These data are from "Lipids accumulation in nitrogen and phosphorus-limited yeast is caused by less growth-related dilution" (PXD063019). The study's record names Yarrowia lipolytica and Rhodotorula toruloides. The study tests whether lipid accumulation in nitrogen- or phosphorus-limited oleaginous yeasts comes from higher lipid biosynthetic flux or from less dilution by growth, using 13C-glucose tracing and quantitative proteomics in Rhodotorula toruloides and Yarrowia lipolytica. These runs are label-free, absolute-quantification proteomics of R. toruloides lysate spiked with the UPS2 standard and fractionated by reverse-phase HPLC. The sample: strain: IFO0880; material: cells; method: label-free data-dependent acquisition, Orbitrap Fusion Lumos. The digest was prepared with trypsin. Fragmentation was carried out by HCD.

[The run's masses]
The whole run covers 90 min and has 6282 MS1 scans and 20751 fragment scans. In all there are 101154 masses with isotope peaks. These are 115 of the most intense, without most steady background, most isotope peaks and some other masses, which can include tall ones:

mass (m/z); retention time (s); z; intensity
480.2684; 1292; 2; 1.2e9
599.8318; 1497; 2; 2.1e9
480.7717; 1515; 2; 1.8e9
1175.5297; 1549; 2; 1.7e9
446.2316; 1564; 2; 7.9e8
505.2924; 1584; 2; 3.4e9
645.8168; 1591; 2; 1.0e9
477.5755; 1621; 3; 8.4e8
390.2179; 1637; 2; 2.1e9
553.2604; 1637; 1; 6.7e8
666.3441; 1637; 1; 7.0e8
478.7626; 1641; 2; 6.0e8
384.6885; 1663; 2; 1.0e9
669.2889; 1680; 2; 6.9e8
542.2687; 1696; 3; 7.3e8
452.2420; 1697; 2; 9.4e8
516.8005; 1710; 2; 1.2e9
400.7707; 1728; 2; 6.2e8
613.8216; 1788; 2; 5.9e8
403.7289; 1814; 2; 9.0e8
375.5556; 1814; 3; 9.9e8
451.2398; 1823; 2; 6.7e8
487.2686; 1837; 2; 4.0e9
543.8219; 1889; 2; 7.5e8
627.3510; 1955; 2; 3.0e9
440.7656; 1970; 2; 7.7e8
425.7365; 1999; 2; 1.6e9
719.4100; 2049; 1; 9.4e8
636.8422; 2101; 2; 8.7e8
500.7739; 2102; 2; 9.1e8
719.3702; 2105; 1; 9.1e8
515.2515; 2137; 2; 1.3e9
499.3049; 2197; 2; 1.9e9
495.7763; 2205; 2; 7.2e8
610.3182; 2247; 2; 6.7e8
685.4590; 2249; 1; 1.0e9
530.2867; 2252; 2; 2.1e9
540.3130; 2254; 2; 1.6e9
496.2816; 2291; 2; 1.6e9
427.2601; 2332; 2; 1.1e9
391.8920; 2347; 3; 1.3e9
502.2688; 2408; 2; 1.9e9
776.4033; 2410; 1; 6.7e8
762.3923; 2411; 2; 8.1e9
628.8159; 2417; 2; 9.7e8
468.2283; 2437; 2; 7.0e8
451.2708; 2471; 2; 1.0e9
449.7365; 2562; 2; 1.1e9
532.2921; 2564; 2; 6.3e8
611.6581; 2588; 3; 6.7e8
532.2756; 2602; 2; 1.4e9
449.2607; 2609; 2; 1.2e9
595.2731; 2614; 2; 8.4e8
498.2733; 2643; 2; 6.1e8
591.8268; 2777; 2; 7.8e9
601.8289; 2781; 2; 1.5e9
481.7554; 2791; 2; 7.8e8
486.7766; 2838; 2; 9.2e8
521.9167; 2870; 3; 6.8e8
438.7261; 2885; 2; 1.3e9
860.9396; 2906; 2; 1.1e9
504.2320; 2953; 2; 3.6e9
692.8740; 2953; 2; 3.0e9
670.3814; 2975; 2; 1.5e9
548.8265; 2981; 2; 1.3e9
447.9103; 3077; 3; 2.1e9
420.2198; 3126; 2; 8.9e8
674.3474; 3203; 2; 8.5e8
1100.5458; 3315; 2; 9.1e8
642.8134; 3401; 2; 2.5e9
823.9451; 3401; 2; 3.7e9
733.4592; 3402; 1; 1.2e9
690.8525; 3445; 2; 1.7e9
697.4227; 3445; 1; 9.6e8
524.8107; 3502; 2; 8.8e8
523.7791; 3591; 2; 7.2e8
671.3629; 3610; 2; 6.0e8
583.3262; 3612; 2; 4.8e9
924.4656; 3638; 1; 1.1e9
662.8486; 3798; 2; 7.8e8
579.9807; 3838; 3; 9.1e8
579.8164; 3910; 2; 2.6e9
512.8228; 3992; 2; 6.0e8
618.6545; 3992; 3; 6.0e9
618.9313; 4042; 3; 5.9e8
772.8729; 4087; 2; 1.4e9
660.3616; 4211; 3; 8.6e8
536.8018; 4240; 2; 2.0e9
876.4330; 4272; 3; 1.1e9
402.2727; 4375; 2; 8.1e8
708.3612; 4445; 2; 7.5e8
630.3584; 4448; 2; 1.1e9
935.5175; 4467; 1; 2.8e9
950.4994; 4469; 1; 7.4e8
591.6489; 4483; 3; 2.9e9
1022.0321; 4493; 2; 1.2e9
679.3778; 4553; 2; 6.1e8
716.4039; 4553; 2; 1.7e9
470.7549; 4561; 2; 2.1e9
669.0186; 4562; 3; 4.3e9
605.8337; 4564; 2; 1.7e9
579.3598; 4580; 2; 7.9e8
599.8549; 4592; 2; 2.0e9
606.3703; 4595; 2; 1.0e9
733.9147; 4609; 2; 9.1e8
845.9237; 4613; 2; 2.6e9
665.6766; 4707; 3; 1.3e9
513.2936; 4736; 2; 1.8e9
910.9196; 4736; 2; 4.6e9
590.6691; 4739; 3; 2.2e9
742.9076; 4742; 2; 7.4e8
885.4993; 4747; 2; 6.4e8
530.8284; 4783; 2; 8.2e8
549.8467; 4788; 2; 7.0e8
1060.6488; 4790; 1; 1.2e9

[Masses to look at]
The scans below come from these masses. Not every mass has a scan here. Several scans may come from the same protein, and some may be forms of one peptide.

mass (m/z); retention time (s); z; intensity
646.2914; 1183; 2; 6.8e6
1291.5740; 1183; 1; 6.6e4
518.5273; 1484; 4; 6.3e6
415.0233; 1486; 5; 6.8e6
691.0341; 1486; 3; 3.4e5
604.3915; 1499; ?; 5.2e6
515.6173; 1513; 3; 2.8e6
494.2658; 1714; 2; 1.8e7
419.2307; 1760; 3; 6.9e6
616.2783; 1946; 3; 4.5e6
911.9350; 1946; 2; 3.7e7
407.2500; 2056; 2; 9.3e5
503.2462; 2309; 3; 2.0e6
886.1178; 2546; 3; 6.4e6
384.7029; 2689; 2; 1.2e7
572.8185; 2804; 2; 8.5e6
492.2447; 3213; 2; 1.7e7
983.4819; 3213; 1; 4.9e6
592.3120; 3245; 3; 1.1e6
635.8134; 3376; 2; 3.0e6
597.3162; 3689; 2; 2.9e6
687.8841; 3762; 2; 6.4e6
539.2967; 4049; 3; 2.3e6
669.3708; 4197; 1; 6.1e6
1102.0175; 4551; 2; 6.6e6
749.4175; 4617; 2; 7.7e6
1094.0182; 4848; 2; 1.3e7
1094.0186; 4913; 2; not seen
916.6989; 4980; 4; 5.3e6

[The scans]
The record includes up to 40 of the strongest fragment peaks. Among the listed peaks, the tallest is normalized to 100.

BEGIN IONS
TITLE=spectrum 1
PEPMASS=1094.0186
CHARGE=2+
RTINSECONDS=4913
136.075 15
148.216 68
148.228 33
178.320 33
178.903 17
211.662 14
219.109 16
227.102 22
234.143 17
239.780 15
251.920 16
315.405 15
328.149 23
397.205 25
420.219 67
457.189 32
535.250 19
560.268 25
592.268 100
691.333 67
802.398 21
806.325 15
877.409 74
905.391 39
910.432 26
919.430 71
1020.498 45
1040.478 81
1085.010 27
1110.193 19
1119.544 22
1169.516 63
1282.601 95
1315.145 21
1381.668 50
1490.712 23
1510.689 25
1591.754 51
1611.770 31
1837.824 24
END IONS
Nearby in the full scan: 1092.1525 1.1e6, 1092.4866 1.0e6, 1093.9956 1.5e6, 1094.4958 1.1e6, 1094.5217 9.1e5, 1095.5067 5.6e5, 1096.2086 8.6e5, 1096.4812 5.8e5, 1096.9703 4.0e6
Peptide: YMTSLTNEQVFAELYYSK
How sure: strong, 90%
Not ruled out: n/a
From: chitin deacetylase (RHTO0S_10e06612g, A0A061B737)
Fragment annotation:
immonium Y: 136.08
y2: 234.14
y3: 397.21
y4: 560.27
y6: 802.40
y8: 1020.50
parent-H2O^2: 1085.01
y12: 1490.71
y13: 1591.75

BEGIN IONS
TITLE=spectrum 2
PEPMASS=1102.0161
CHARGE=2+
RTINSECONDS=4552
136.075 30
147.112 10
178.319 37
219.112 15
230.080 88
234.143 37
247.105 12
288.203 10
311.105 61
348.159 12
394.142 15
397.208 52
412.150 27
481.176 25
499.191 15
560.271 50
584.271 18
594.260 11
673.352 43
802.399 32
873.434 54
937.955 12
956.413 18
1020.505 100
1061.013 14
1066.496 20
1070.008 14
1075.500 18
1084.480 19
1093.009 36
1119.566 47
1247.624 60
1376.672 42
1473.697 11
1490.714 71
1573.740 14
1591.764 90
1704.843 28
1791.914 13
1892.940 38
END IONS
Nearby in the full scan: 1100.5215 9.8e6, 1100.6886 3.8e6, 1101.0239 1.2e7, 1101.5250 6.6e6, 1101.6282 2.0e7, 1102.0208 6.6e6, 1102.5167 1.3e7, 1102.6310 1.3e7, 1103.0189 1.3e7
Against scan 1, this peptide measures about 15.99 Da heavier. Recurring here: scan 1's y2, y3, y4, y6, y8, y12 and y13.
Peptide: YM[Oxidation]TSLTNEQVFAELYYSK
How sure: very strong, 99%
Not ruled out: n/a
From: chitin deacetylase (RHTO0S_10e06612g, A0A061B737)
Fragment annotation:
immonium Y: 136.08
y1: 147.11
int. FA: 219.11
y2: 234.14
b2-CH4SO: 247.11
b2: 311.11
b3-H2O: 394.14
y3: 397.21
b3: 412.15
b4-H2O: 481.18
b4: 499.19
y4: 560.27
b5-H2O: 594.26
y5: 673.35
y6: 802.40
y7: 873.43
y16-H2O^2: 937.96
b8: 956.41
y8: 1020.51
parent-H2O^2: 1093.01
y9: 1119.57
y10: 1247.62
y11: 1376.67
y12-NH3: 1473.70
y12: 1490.71
y13-H2O: 1573.74
y13: 1591.76
y14: 1704.84
y16: 1892.94

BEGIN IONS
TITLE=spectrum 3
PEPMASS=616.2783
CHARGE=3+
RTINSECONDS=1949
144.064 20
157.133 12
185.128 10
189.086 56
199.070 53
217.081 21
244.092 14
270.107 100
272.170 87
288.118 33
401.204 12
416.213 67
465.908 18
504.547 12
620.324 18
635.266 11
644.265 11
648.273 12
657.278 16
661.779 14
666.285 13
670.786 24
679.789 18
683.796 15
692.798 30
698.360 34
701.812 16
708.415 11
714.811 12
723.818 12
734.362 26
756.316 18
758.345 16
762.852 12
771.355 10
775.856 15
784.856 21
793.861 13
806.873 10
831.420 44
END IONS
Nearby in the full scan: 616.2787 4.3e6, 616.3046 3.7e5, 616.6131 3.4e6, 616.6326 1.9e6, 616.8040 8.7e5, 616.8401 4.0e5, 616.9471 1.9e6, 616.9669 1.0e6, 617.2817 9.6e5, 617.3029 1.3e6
Peptide: unidentified

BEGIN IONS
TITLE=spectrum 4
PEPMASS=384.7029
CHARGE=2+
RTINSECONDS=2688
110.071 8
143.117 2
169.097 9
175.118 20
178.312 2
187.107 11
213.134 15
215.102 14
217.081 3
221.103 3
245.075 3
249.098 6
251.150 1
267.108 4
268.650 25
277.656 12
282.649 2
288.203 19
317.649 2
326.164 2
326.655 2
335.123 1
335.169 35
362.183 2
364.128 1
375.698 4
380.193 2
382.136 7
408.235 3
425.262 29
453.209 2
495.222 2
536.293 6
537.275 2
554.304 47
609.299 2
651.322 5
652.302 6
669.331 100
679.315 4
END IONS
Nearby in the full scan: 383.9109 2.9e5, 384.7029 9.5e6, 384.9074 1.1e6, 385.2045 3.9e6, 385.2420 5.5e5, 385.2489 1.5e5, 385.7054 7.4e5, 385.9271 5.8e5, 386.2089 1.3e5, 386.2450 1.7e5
Peptide: VDPANPR
How sure: moderate, 75%
Not ruled out: n/a
From: Complex 1 LYR protein domain-containing protein (FGENESH: predicted gene_8.187, A0A0K3CMS8), if the peptide is right
Fragment annotation:
int. PA: 169.10
y1: 175.12
a2: 187.11
b2: 215.10
y5^2: 277.66
y6-H2O^2: 326.16
y6-NH3^2: 326.66
y6^2: 335.17
parent-H2O^2: 375.70
int. PANP: 380.19
y5-NH3: 537.28
y5: 554.30
y6-H2O: 651.32
y6-NH3: 652.30
y6: 669.33

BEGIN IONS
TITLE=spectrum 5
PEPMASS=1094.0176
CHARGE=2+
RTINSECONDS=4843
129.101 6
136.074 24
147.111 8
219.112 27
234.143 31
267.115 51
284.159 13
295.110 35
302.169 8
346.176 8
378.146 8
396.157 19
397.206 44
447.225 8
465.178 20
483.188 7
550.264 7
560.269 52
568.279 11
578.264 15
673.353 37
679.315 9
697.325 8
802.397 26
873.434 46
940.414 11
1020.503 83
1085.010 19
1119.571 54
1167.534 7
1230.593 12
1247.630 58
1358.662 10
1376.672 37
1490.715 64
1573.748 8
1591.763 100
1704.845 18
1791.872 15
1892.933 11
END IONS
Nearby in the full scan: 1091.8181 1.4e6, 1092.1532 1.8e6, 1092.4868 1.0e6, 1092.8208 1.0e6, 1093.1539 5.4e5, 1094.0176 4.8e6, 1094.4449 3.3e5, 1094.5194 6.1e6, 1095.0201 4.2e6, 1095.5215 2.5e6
Same precursor as scan 1. Recurring here: that scan's y2, y3, y4, y6, y8, y12 and y13.
Peptide: YMTSLTNEQVFAELYYSK
How sure: very strong, 99%
Not ruled out: n/a
From: chitin deacetylase (RHTO0S_10e06612g, A0A061B737)
Fragment annotation:
y1-H2O: 129.10
immonium Y: 136.07
y1: 147.11
int. FA: 219.11
y2: 234.14
a2: 267.12
int. TSL-H2O: 284.16
b2: 295.11
int. TSL: 302.17
b3-H2O: 378.15
b3: 396.16
y3: 397.21
int. VFAE: 447.23
b4-H2O: 465.18
b4: 483.19
y4: 560.27
b5-H2O: 578.26
y5: 673.35
b6-H2O: 679.32
b6: 697.33
y6: 802.40
y7: 873.43
b8: 940.41
y8: 1020.50
parent-H2O^2: 1085.01
y9: 1119.57
b10: 1167.53
y10-NH3: 1230.59
y10: 1247.63
y11-H2O: 1358.66
y11: 1376.67
y12: 1490.72
y13-H2O: 1573.75
y13: 1591.76
y14: 1704.85
y15: 1791.87
y16: 1892.93

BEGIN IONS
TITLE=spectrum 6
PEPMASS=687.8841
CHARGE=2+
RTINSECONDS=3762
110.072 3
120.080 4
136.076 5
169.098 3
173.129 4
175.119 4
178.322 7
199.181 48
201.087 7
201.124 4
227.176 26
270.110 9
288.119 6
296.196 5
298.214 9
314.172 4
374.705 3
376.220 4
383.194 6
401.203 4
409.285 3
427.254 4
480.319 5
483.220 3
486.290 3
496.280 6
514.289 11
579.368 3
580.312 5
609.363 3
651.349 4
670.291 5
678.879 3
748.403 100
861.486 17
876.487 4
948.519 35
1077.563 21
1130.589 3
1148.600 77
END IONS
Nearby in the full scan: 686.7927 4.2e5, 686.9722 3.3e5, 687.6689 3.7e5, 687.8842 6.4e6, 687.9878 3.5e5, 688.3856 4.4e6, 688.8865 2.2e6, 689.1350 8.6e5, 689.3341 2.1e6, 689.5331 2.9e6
Peptide: LIAESLPAGFSAAK
How sure: very strong, 99%
Not ruled out: n/a
From: Histone-fold-containing protein (AAT19DRAFT_14947, A0A2T0A9A7)
Fragment annotation:
immonium F: 120.08
int. PA: 169.10
a2: 199.18
int. AE: 201.09
y2-NH3: 201.12
b2: 227.18
int. AES-H2O: 270.11
int. AES: 288.12
b3: 298.21
int. IAE: 314.17
y8^2: 374.71
y4: 376.22
int. IAES: 401.20
b4: 427.25
a5: 486.29
b5-H2O: 496.28
b5: 514.29
y6: 580.31
b6-H2O: 609.36
y7: 651.35
parent-H2O^2: 678.88
y8: 748.40
y9: 861.49
y10: 948.52
y11: 1077.56
y12-H2O: 1130.59
y12: 1148.60

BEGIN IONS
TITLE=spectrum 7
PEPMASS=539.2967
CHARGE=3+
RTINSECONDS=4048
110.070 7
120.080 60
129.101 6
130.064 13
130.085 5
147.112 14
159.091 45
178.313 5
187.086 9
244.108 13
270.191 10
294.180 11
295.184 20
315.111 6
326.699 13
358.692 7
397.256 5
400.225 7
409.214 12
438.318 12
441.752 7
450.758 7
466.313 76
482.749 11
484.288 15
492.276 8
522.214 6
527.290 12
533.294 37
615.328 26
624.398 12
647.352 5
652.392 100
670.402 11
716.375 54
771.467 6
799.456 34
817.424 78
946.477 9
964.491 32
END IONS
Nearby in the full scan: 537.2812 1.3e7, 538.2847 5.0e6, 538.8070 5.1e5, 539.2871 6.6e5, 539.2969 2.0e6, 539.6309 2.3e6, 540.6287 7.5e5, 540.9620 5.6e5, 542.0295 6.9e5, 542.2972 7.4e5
Peptide: RLPVWFTTMSHLK
How sure: very strong, 99%
Not ruled out: n/a
From: BY PROTMAP: gi|472581658|gb|EMS19381.1| RAM signaling pathway, SOG2 [Rhodosporidium toruloides NP11] gi|647398379|emb|CDR42238.1| RHTO0S06e11342g1_1 [Rhodosporidium toruloides] (FGENESH: predicted gene_3.635, A0A0K3CBS9)
Fragment annotation:
immonium H: 110.07
immonium F: 120.08
y1-H2O: 129.10
y1-NH3: 130.09
y1: 147.11
immonium W: 159.09
b2: 270.19
b5^2: 326.70
y6^2: 358.69
y3: 397.26
y7^2: 409.21
a4: 438.32
b7-H2O^2: 441.75
b7^2: 450.76
b4: 466.31
y8^2: 482.75
y4: 484.29
b8-H2O^2: 492.28
parent-H2O^3: 533.29
y5: 615.33
a5: 624.40
b5: 652.39
y6: 716.38
a6: 771.47
b6: 799.46
y7: 817.42
y8-H2O: 946.48
y8: 964.49

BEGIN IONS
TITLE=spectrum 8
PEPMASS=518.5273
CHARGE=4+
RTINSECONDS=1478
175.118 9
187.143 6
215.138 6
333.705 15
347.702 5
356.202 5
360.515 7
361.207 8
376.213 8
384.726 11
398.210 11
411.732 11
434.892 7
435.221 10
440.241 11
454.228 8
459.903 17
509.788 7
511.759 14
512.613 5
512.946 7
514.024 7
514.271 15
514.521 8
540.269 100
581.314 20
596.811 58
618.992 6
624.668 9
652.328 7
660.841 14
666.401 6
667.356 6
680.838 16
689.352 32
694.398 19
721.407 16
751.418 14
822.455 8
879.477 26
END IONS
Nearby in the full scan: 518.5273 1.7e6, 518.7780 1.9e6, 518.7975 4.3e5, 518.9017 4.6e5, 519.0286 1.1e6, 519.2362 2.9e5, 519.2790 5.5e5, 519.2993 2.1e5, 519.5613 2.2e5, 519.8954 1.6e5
Peptide: AQRPAGLGQIGHRPSSAPDR
How sure: very strong, 99%
Not ruled out: n/a
From: glycerol kinase (FGENESH: predicted gene_14.241, A0A0K3CQU6)
Fragment annotation:
y1: 175.12
b7^2: 347.70
b3: 356.20
y10^3: 360.52
b8^2: 376.21
y11^3: 398.21
b9^2: 440.24
y13^3: 459.90
y9^2: 511.76
parent-H2O^4: 514.02
parent-NH3^4: 514.27
parent-NH3^4+i: 514.52
y10^2: 540.27
b6: 581.31
y11^2: 596.81
y18^3: 624.67
y12-NH3^2: 652.33
y12^2: 660.84
a7: 666.40
y19^3: 667.36
y13-NH3^2: 680.84
y13^2: 689.35
b7: 694.40
b8: 751.42
b9: 879.48

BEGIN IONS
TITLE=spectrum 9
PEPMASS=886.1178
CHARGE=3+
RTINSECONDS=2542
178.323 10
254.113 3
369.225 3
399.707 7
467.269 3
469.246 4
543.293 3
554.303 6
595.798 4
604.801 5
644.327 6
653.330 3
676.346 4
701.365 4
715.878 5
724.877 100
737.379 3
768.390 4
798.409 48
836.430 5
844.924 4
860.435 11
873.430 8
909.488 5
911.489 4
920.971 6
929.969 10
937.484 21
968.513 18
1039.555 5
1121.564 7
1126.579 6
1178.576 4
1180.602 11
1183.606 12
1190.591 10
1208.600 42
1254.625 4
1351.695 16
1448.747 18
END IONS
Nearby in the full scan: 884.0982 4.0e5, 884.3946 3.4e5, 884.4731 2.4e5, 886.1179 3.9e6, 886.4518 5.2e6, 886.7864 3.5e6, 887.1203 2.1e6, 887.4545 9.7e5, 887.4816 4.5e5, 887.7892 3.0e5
Peptide: GRGPVSPGGATPSSPPAGSAGLPSASSPPR
How sure: very strong, 99%
Not ruled out: n/a
From: BY PROTMAP: gi|472582215|gb|EMS19911.1| GTPase activating protein [Rhodosporidium toruloides NP11] gi|647399682|emb|CDR44592.1| RHTO0S09e06722g1_1 [Rhodosporidium toruloides] (FGENESH: predicted gene_11.68, A0A0K3CR83)
Fragment annotation:
y3: 369.23
y8^2: 399.71
b5: 467.27
b11^2: 469.25
y5: 543.29
b6: 554.30
b14-H2O^2: 595.80
b14^2: 604.80
b15-H2O^2: 644.33
b15^2: 653.33
y15^2: 676.35
y7: 701.37
y16-H2O^2: 715.88
y16^2: 724.88
b17^2: 737.38
y17^2: 768.39
y8: 798.41
b10: 836.43
b20^2: 844.92
y19^2: 860.44
b21^2: 873.43
a11: 909.49
y9: 911.49
b22-H2O^2: 920.97
b22^2: 929.97
b11: 937.48
y10: 968.51
y11: 1039.56
b13: 1121.56
y12: 1126.58
a14: 1180.60
y13: 1183.61
b14-H2O: 1190.59
b14: 1208.60
y14: 1254.63
y15: 1351.70
y16: 1448.75

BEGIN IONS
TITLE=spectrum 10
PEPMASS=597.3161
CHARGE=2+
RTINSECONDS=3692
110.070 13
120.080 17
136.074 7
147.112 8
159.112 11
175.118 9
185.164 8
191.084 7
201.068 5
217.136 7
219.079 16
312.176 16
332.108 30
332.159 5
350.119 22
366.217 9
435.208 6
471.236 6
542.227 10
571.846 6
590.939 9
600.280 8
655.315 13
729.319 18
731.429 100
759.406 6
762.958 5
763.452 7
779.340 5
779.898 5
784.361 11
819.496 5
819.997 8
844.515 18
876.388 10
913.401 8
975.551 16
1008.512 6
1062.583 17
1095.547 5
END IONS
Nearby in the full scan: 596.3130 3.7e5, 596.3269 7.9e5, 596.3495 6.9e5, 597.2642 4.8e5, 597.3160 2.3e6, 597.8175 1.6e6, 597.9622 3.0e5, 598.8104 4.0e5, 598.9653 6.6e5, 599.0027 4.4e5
Peptide: MSMLPVSTISK
How sure: strong, 95%
Not ruled out: n/a
From: BY PROTMAP: gi|472581658|gb|EMS19381.1| RAM signaling pathway, SOG2 [Rhodosporidium toruloides NP11] gi|647398379|emb|CDR42238.1| RHTO0S06e11342g1_1 [Rhodosporidium toruloides] (FGENESH: predicted gene_3.635, A0A0K3CBS9)
Fragment annotation:
y1: 147.11
a2: 191.08
b2-H2O: 201.07
b2: 219.08
b3-H2O: 332.11
b3: 350.12
y7^2: 366.22
y7: 731.43
y8: 844.52
y9: 975.55
y10: 1062.58

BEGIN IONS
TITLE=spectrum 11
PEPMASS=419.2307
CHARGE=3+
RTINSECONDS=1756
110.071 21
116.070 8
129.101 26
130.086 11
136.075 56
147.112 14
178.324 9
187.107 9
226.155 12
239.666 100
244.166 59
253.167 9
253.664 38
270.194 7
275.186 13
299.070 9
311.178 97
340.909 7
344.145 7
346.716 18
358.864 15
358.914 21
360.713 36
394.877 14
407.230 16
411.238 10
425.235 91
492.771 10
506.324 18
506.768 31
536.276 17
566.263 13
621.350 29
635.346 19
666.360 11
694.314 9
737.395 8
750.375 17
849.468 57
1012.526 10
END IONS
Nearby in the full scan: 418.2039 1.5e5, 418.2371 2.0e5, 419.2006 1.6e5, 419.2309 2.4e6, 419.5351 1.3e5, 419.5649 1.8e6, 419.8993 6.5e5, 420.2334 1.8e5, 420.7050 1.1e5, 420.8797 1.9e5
Peptide: LRVHDVEYPK
How sure: very strong, 99%
Not ruled out: n/a
From: Structural maintenance of chromosomes protein (AAT19DRAFT_14182, A0A2T0AAX7)
Fragment annotation:
immonium H: 110.07
y1-H2O: 129.10
y1-NH3: 130.09
immonium Y: 136.08
y1: 147.11
y2-H2O: 226.16
y2: 244.17
b2-NH3: 253.17
b4^2: 253.66
b2: 270.19
b5^2: 311.18
int. DVE: 344.15
b6^2: 360.71
y3: 407.23
b7^2: 425.24
b4: 506.32
b8^2: 506.77
y4: 536.28
b5: 621.35
y5: 635.35
y6: 750.38
b7: 849.47
b8: 1012.53

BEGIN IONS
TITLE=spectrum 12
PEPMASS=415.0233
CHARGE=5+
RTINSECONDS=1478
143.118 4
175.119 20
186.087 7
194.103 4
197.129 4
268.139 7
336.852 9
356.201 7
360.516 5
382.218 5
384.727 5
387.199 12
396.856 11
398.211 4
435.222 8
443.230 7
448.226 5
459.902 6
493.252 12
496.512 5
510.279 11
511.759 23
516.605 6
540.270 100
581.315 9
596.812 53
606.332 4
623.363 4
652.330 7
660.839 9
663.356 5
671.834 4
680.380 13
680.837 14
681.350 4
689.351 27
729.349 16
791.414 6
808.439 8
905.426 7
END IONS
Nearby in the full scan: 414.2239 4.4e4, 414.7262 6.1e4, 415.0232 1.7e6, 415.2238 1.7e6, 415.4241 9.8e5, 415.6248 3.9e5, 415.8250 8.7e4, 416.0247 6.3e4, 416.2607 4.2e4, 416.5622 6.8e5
Same neutral mass as scan 8, at another charge and at about the same time. Shared peaks include that scan's y9^2, y10^2, y10^3, y11^2, y11^3, y12^2, y13^2 and y13^3.
Peptide: AQRPAGLGQIGHRPSSAPDR
How sure: very strong, 99%
Not ruled out: n/a
From: glycerol kinase (FGENESH: predicted gene_14.241, A0A0K3CQU6)
Fragment annotation:
y1: 175.12
int. GQ: 186.09
y3^2: 194.10
b3: 356.20
y10^3: 360.52
int. QRP: 382.22
y3: 387.20
y11^3: 398.21
y8^2: 443.23
y13^3: 459.90
y9^2: 511.76
y15^3: 516.61
y10^2: 540.27
b6: 581.32
y11^2: 596.81
y12-NH3^2: 652.33
y12^2: 660.84
b13-NH3^2: 663.36
y13-NH3^2: 680.84
y13^2: 689.35
y7: 729.35

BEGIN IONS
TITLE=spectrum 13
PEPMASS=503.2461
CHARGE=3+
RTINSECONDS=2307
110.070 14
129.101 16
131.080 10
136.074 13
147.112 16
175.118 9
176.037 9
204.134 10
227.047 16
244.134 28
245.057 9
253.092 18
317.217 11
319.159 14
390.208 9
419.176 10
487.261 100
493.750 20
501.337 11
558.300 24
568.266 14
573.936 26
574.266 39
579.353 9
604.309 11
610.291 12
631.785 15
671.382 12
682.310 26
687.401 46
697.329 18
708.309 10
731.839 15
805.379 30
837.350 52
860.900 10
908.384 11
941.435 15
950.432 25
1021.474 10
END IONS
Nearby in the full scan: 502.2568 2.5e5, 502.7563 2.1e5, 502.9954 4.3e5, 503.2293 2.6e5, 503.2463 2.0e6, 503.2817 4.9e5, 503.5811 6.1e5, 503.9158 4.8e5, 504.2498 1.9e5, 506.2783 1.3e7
Peptide: WRDSYELAPSQR
How sure: strong, 95%
Not ruled out: n/a
From: BY PROTMAP: gi|472582498|gb|EMS20184.1| B-block binding subunit of TFIIIC family protein [Rhodosporidium toruloides NP11] gi|647402374|emb|CDR48628.1| RHTO0S19e01068g1_1 [Rhodosporidium toruloides] (FGENESH: predicted gene_13.186, A0A0K3CPW1)
Fragment annotation:
immonium Y: 136.07
y1: 175.12
y4^2: 244.13
y3: 390.21
b6^2: 419.18
y4: 487.26
y5: 558.30
y10-H2O^2: 574.27
y6: 671.38
b5: 708.31
b6: 837.35
b7: 950.43
b8: 1021.47

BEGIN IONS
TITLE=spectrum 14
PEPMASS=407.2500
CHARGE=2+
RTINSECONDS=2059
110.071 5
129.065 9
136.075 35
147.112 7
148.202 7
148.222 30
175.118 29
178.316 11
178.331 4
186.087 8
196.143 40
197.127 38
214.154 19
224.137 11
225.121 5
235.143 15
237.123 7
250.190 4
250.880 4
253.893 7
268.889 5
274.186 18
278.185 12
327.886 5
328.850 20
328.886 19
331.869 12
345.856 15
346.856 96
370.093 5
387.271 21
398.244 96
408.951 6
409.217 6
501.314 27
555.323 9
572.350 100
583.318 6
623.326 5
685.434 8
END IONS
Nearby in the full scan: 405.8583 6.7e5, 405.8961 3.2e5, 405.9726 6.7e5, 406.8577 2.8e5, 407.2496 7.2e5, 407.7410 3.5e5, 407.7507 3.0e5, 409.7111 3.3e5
Peptide: QIANIVR
How sure: very strong, 98%
Not ruled out: n/a
From: Cation efflux family-domain containing protein (FGENESH: predicted gene_11.144, A0A0K3CM75)
Fragment annotation:
y1: 175.12
int. AN: 186.09
a2: 214.15
b2-H2O: 224.14
b2-NH3: 225.12
y2: 274.19
y3: 387.27
parent-H2O^2: 398.24
b4-H2O: 409.22
y4: 501.31
y5-NH3: 555.32
y5: 572.35
y6: 685.43

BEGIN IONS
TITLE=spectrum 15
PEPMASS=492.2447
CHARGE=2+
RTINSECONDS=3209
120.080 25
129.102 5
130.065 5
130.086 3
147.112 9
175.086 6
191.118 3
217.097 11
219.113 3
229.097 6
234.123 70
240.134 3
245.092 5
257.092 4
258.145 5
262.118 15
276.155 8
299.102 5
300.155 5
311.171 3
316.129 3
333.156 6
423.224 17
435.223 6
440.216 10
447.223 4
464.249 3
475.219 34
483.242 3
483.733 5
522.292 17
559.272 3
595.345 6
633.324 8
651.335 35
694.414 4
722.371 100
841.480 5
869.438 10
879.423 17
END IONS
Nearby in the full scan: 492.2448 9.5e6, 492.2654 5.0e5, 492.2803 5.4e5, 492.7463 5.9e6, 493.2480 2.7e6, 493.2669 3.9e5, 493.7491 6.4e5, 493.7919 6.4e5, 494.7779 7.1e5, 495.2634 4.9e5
Peptide: NFAEVFEK
How sure: very strong, 99%
Not ruled out: n/a
From: Structural maintenance of chromosomes protein (AAT19DRAFT_14182, A0A2T0AAX7)
Fragment annotation:
immonium F: 120.08
y1-H2O: 129.10
y1-NH3: 130.09
y1: 147.11
int. FA-CO: 191.12
int. FA: 219.11
a2: 234.12
b2-NH3: 245.09
y2-H2O: 258.15
b2: 262.12
y2: 276.16
int. AEV: 300.16
b3-NH3: 316.13
b3: 333.16
y3: 423.22
y7^2: 435.22
int. FAEV: 447.22
parent-H2O^2: 483.24
parent-NH3^2: 483.73
y4: 522.29
y5-H2O: 633.32
y5: 651.34
y6: 722.37
y7: 869.44

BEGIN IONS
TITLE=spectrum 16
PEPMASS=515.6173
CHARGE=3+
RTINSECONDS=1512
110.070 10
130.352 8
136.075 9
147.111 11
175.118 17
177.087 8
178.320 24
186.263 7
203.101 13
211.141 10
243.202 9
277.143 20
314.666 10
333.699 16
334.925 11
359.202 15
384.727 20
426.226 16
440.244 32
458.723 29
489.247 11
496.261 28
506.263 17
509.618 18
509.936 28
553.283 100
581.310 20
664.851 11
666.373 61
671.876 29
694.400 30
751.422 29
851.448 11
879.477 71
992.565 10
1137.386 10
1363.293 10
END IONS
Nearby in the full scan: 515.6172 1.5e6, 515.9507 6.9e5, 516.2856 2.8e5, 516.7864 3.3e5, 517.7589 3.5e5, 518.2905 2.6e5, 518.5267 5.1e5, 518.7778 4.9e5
Against scan 8, the neutral mass is about 526.25 Da lighter. The peaks in common include that scan's b6, b7, b8, b9 and b9^2. Moved by the same mass, divided by the ion's charge: that scan's y10^2 to 277.14 (y5^2 here), y13^2 to 426.23 (y8^2 here).
Peptide: AQRPAGLGQIGHRPS
How sure: very strong, 99%
Not ruled out: n/a
From: glycerol kinase (FGENESH: predicted gene_14.241, A0A0K3CQU6)
Fragment annotation:
immonium H: 110.07
y2: 203.10
y5^2: 277.14
y3: 359.20
y8^2: 426.23
b9^2: 440.24
y4: 496.26
parent-H2O^3: 509.62
parent-NH3^3: 509.94
y5: 553.28
b6: 581.31
y13-NH3^2: 664.85
y6: 666.37
b13^2: 671.88
b7: 694.40
b8: 751.42
y8: 851.45
b9: 879.48
b10: 992.57

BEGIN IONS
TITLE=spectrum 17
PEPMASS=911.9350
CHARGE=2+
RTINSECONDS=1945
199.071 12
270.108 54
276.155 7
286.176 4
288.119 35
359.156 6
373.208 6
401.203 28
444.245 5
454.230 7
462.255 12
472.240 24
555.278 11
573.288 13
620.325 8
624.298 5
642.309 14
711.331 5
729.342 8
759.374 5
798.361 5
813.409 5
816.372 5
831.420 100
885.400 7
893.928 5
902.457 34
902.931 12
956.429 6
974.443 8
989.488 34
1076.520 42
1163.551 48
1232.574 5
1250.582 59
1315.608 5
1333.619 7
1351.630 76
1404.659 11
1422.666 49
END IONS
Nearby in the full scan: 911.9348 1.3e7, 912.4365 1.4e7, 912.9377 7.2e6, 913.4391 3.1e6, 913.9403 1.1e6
Peptide: DTALATSSSSAPNGTSVEK
How sure: very strong, 99%
Not ruled out: n/a
From: glycerol kinase (FGENESH: predicted gene_14.241, A0A0K3CQU6)
Fragment annotation:
b2-H2O: 199.07
b3-H2O: 270.11
y2: 276.16
int. TAL: 286.18
b3: 288.12
a4: 373.21
b4: 401.20
y4-H2O: 444.25
b5-H2O: 454.23
y4: 462.26
b5: 472.24
b6-H2O: 555.28
b6: 573.29
y6: 620.33
b7-H2O: 642.31
b8-H2O: 729.34
y16-H2O^2: 759.37
y8-H2O: 813.41
b9-H2O: 816.37
y8: 831.42
y9: 902.46
parent-H2O^2: 902.93
b11-H2O: 974.44
y10: 989.49
y11: 1076.52
y12: 1163.55
y13-H2O: 1232.57
y13: 1250.58
y14-H2O: 1333.62
y14: 1351.63
y15-H2O: 1404.66
y15: 1422.67

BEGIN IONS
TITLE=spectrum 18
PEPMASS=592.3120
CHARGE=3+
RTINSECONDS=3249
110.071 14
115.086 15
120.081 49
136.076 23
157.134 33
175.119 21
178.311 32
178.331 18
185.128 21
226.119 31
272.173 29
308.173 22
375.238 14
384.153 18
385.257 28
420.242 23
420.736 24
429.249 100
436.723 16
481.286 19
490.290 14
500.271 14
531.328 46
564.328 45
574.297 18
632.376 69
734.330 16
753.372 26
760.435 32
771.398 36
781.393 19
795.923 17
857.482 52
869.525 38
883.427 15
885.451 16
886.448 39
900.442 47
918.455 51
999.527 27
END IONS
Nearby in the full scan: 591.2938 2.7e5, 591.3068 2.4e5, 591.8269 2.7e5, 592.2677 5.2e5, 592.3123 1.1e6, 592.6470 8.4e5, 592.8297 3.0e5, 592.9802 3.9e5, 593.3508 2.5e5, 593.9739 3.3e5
Peptide: QIAHYASFPQTGVSLR
How sure: strong, 90%
Not ruled out: n/a
From: Protein-serine/threonine kinase (AAT19DRAFT_16402, A0A2T0A387)
Fragment annotation:
immonium H: 110.07
immonium F: 120.08
immonium Y: 136.08
int. IA-CO: 157.13
y1: 175.12
int. IA: 185.13
int. PQ: 226.12
y3: 375.24
y8-H2O^2: 420.24
y8-NH3^2: 420.74
y8^2: 429.25
y5: 531.33
y6: 632.38
b7-H2O: 753.37
y7: 760.44
y8: 857.48
b8-H2O: 900.44
b8: 918.46

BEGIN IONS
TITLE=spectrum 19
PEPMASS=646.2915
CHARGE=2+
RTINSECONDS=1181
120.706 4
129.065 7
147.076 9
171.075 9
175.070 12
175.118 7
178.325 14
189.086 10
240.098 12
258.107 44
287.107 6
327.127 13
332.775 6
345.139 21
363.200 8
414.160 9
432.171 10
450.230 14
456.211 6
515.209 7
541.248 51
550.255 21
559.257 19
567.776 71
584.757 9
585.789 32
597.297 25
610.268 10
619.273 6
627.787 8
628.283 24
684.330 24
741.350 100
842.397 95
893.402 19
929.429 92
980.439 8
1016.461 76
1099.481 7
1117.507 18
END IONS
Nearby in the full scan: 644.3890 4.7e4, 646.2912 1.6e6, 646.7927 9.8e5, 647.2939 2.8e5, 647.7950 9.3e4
Peptide: SSTSSTGSFSTSR
How sure: very strong, 99%
Not ruled out: n/a
From: BY PROTMAP: gi|472581658|gb|EMS19381.1| RAM signaling pathway, SOG2 [Rhodosporidium toruloides NP11] gi|647398379|emb|CDR42238.1| RHTO0S06e11342g1_1 [Rhodosporidium toruloides] (FGENESH: predicted gene_3.635, A0A0K3CBS9)
Fragment annotation:
a2: 147.08
int. ST-H2O: 171.08
b2: 175.07
y1: 175.12
int. ST: 189.09
b3-H2O: 258.11
b4-H2O: 345.14
y3: 363.20
b5-H2O: 432.17
y4: 450.23
y9-H2O^2: 456.21
y11-H2O^2: 550.26
y11^2: 559.26
y5: 597.30
y6: 684.33
y7: 741.35
y8: 842.40
y9: 929.43
y10: 1016.46
y11: 1117.51

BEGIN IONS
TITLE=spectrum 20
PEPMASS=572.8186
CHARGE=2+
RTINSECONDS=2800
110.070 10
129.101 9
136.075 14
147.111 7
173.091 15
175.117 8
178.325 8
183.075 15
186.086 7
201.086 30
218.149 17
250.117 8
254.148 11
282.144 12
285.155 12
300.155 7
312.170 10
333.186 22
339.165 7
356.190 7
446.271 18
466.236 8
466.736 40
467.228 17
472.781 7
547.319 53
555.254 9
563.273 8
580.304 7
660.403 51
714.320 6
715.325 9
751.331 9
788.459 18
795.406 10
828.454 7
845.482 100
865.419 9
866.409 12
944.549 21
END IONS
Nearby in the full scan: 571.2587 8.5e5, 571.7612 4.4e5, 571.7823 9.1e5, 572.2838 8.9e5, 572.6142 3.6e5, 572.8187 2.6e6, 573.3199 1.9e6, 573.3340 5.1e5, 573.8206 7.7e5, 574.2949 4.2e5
Peptide: EAVGQLTLGTR
How sure: very strong, 99%
Not ruled out: n/a
From: BY PROTMAP: gi|472581658|gb|EMS19381.1| RAM signaling pathway, SOG2 [Rhodosporidium toruloides NP11] gi|647398379|emb|CDR42238.1| RHTO0S06e11342g1_1 [Rhodosporidium toruloides] (FGENESH: predicted gene_3.635, A0A0K3CBS9)
Fragment annotation:
a2: 173.09
y1: 175.12
b2-H2O: 183.08
int. GQ: 186.09
b2: 201.09
b3-H2O: 282.14
int. VGQ: 285.16
b3: 300.16
y3: 333.19
b4-H2O: 339.17
int. AVGQ: 356.19
y4: 446.27
b5-H2O: 467.23
y9^2: 472.78
y5: 547.32
b6-H2O: 580.30
y6: 660.40
y7: 788.46
y8-NH3: 828.45
y8: 845.48
y9: 944.55

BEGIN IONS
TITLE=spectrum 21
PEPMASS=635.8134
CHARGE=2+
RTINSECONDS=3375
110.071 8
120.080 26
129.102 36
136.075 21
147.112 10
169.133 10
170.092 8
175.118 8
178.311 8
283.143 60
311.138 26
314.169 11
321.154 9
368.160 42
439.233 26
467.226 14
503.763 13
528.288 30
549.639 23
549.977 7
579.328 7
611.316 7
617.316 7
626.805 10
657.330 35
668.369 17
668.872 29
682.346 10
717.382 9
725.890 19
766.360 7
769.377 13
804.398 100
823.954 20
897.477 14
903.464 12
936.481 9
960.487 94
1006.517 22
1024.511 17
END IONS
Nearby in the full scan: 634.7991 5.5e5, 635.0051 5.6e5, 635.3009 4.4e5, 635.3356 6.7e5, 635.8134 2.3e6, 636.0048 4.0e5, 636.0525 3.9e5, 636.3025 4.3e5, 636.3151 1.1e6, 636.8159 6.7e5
Peptide: FYGVFEGGAAPR
How sure: very strong, 99%
Not ruled out: n/a
From: FGENESH: predicted gene_13.135 protein (FGENESH: predicted gene_13.135, A0A0K3CLB8)
Fragment annotation:
immonium F: 120.08
immonium Y: 136.08
y1: 175.12
a2: 283.14
b2: 311.14
b3: 368.16
a4: 439.23
b4: 467.23
y6: 528.29
parent-H2O^2: 626.81
y7: 657.33
y8: 804.40
y9: 903.46
y10: 960.49

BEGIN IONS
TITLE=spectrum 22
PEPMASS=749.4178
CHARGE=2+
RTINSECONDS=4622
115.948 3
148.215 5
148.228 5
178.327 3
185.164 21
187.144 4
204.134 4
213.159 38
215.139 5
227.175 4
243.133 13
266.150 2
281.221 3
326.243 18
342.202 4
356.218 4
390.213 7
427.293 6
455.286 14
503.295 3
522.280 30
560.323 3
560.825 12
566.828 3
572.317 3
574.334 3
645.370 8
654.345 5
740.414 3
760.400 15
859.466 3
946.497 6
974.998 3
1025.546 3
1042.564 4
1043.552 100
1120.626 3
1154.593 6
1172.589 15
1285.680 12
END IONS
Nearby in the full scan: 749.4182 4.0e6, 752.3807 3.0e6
Peptide: unassigned

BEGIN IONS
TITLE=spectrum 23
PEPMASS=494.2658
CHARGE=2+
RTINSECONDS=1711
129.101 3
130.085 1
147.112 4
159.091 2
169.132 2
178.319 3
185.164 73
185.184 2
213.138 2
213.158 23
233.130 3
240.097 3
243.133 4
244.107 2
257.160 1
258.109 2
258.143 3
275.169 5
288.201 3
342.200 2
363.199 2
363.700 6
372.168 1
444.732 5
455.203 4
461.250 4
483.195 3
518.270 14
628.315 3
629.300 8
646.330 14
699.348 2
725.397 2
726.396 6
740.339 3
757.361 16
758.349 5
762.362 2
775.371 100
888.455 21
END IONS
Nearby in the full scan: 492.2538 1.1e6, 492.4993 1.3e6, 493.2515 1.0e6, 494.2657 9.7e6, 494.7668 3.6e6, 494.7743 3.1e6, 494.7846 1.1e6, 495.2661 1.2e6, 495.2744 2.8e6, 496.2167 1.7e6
Peptide: VIEQGWQK
How sure: very strong, 99%
Not ruled out: n/a
From: BY PROTMAP: gi|472587890|gb|EMS25386.1| transcriptional regulator Ngg1 [Rhodosporidium toruloides NP11] gi|647401606|emb|CDR47968.1| RHTO0S15e04324g1_1 [Rhodosporidium toruloides] (FGENESH: predicted gene_7.360, A0A0K3CEG7)
Fragment annotation:
y1-H2O: 129.10
y1-NH3: 130.09
y1: 147.11
immonium W: 159.09
a2: 185.16
b2: 213.16
int. EQ-H2O: 240.10
int. IE: 243.13
int. GW: 244.11
y2-H2O: 257.16
int. EQ: 258.11
y2-NH3: 258.14
y2: 275.17
b3: 342.20
int. QGW: 372.17
y7^2: 444.73
y3: 461.25
y4: 518.27
y5-NH3: 629.30
y5: 646.33
y6-H2O: 757.36
y6-NH3: 758.35
y6: 775.37
y7: 888.46

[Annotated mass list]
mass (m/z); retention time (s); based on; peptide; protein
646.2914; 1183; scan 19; SSTSSTGSFSTSR; BY PROTMAP: gi|472581658|gb|EMS19381.1| RAM signaling pathway, SOG2 [Rhodosporidium toruloides NP11] gi|647398379|emb|CDR42238.1| RHTO0S06e11342g1_1 [Rhodosporidium toruloides] (A0A0K3CBS9)
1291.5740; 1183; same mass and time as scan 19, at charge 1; SSTSSTGSFSTSR; BY PROTMAP: gi|472581658|gb|EMS19381.1| RAM signaling pathway, SOG2 [Rhodosporidium toruloides NP11] gi|647398379|emb|CDR42238.1| RHTO0S06e11342g1_1 [Rhodosporidium toruloides] (A0A0K3CBS9)
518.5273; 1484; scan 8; AQRPAGLGQIGHRPSSAPDR; glycerol kinase (A0A0K3CQU6)
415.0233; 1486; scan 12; AQRPAGLGQIGHRPSSAPDR; glycerol kinase (A0A0K3CQU6)
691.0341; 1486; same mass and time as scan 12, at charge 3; AQRPAGLGQIGHRPSSAPDR; glycerol kinase (A0A0K3CQU6)
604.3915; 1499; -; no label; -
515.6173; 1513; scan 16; AQRPAGLGQIGHRPS; glycerol kinase (A0A0K3CQU6)
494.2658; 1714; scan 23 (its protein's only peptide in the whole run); VIEQGWQK; BY PROTMAP: gi|472587890|gb|EMS25386.1| transcriptional regulator Ngg1 [Rhodosporidium toruloides NP11] gi|647401606|emb|CDR47968.1| RHTO0S15e04324g1_1 [Rhodosporidium toruloides] (A0A0K3CEG7) (rests on one peptide)
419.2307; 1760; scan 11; LRVHDVEYPK; Structural maintenance of chromosomes protein (A0A2T0AAX7)
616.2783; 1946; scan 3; no label; -
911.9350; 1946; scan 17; DTALATSSSSAPNGTSVEK; glycerol kinase (A0A0K3CQU6)
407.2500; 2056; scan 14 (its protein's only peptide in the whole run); QIANIVR; Cation efflux family-domain containing protein (A0A0K3CM75) (rests on one peptide)
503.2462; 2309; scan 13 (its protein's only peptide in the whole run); WRDSYELAPSQR; BY PROTMAP: gi|472582498|gb|EMS20184.1| B-block binding subunit of TFIIIC family protein [Rhodosporidium toruloides NP11] gi|647402374|emb|CDR48628.1| RHTO0S19e01068g1_1 [Rhodosporidium toruloides] (A0A0K3CPW1) (rests on one peptide)
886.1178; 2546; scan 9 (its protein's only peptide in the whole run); GRGPVSPGGATPSSPPAGSAGLPSASSPPR; BY PROTMAP: gi|472582215|gb|EMS19911.1| GTPase activating protein [Rhodosporidium toruloides NP11] gi|647399682|emb|CDR44592.1| RHTO0S09e06722g1_1 [Rhodosporidium toruloides] (A0A0K3CR83) (rests on one peptide)
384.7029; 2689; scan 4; VDPANPR (uncertain); Complex 1 LYR protein domain-containing protein (A0A0K3CMS8), if the peptide is right
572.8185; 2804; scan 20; EAVGQLTLGTR; BY PROTMAP: gi|472581658|gb|EMS19381.1| RAM signaling pathway, SOG2 [Rhodosporidium toruloides NP11] gi|647398379|emb|CDR42238.1| RHTO0S06e11342g1_1 [Rhodosporidium toruloides] (A0A0K3CBS9)
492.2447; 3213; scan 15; NFAEVFEK; Structural maintenance of chromosomes protein (A0A2T0AAX7)
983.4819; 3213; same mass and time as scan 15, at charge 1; NFAEVFEK; Structural maintenance of chromosomes protein (A0A2T0AAX7)
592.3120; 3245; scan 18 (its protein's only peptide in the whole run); QIAHYASFPQTGVSLR; Protein-serine/threonine kinase (A0A2T0A387) (rests on one peptide)
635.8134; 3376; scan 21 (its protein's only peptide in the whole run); FYGVFEGGAAPR; FGENESH: predicted gene_13.135 protein (A0A0K3CLB8) (rests on one peptide)
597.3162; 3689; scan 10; MSMLPVSTISK; BY PROTMAP: gi|472581658|gb|EMS19381.1| RAM signaling pathway, SOG2 [Rhodosporidium toruloides NP11] gi|647398379|emb|CDR42238.1| RHTO0S06e11342g1_1 [Rhodosporidium toruloides] (A0A0K3CBS9)
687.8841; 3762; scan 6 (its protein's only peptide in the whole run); LIAESLPAGFSAAK; Histone-fold-containing protein (A0A2T0A9A7) (rests on one peptide)
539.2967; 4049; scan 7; RLPVWFTTMSHLK; BY PROTMAP: gi|472581658|gb|EMS19381.1| RAM signaling pathway, SOG2 [Rhodosporidium toruloides NP11] gi|647398379|emb|CDR42238.1| RHTO0S06e11342g1_1 [Rhodosporidium toruloides] (A0A0K3CBS9)
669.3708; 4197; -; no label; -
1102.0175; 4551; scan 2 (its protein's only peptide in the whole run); YM[Oxidation]TSLTNEQVFAELYYSK; chitin deacetylase (A0A061B737) (rests on one peptide)
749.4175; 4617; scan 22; no label; -
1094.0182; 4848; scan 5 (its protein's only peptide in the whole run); YMTSLTNEQVFAELYYSK; chitin deacetylase (A0A061B737) (rests on one peptide)
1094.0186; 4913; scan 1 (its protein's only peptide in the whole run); YMTSLTNEQVFAELYYSK; chitin deacetylase (A0A061B737) (rests on one peptide)
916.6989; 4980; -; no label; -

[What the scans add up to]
- Scans 7, 10, 19 and 20: 4 peptides of BY PROTMAP: gi|472581658|gb|EMS19381.1| RAM signaling pathway, SOG2 [Rhodosporidium toruloides NP11] gi|647398379|emb|CDR42238.1| RHTO0S06e11342g1_1 [Rhodosporidium toruloides] (FGENESH: predicted gene_3.635, A0A0K3CBS9). These scans cover residues 549-561, 876-886, 1128-1140 and 1345-1355 of its 1408 residues.
- Scans 8, 12, 16 and 17: 3 peptides of glycerol kinase (FGENESH: predicted gene_14.241, A0A0K3CQU6). These scans cover residues 13-32 and 455-473 of its 588 residues.
- Scans 11 and 15: 2 peptides of Structural maintenance of chromosomes protein (AAT19DRAFT_14182, A0A2T0AAX7). These scans cover residues 620-629 and 1076-1083 of its 1246 residues.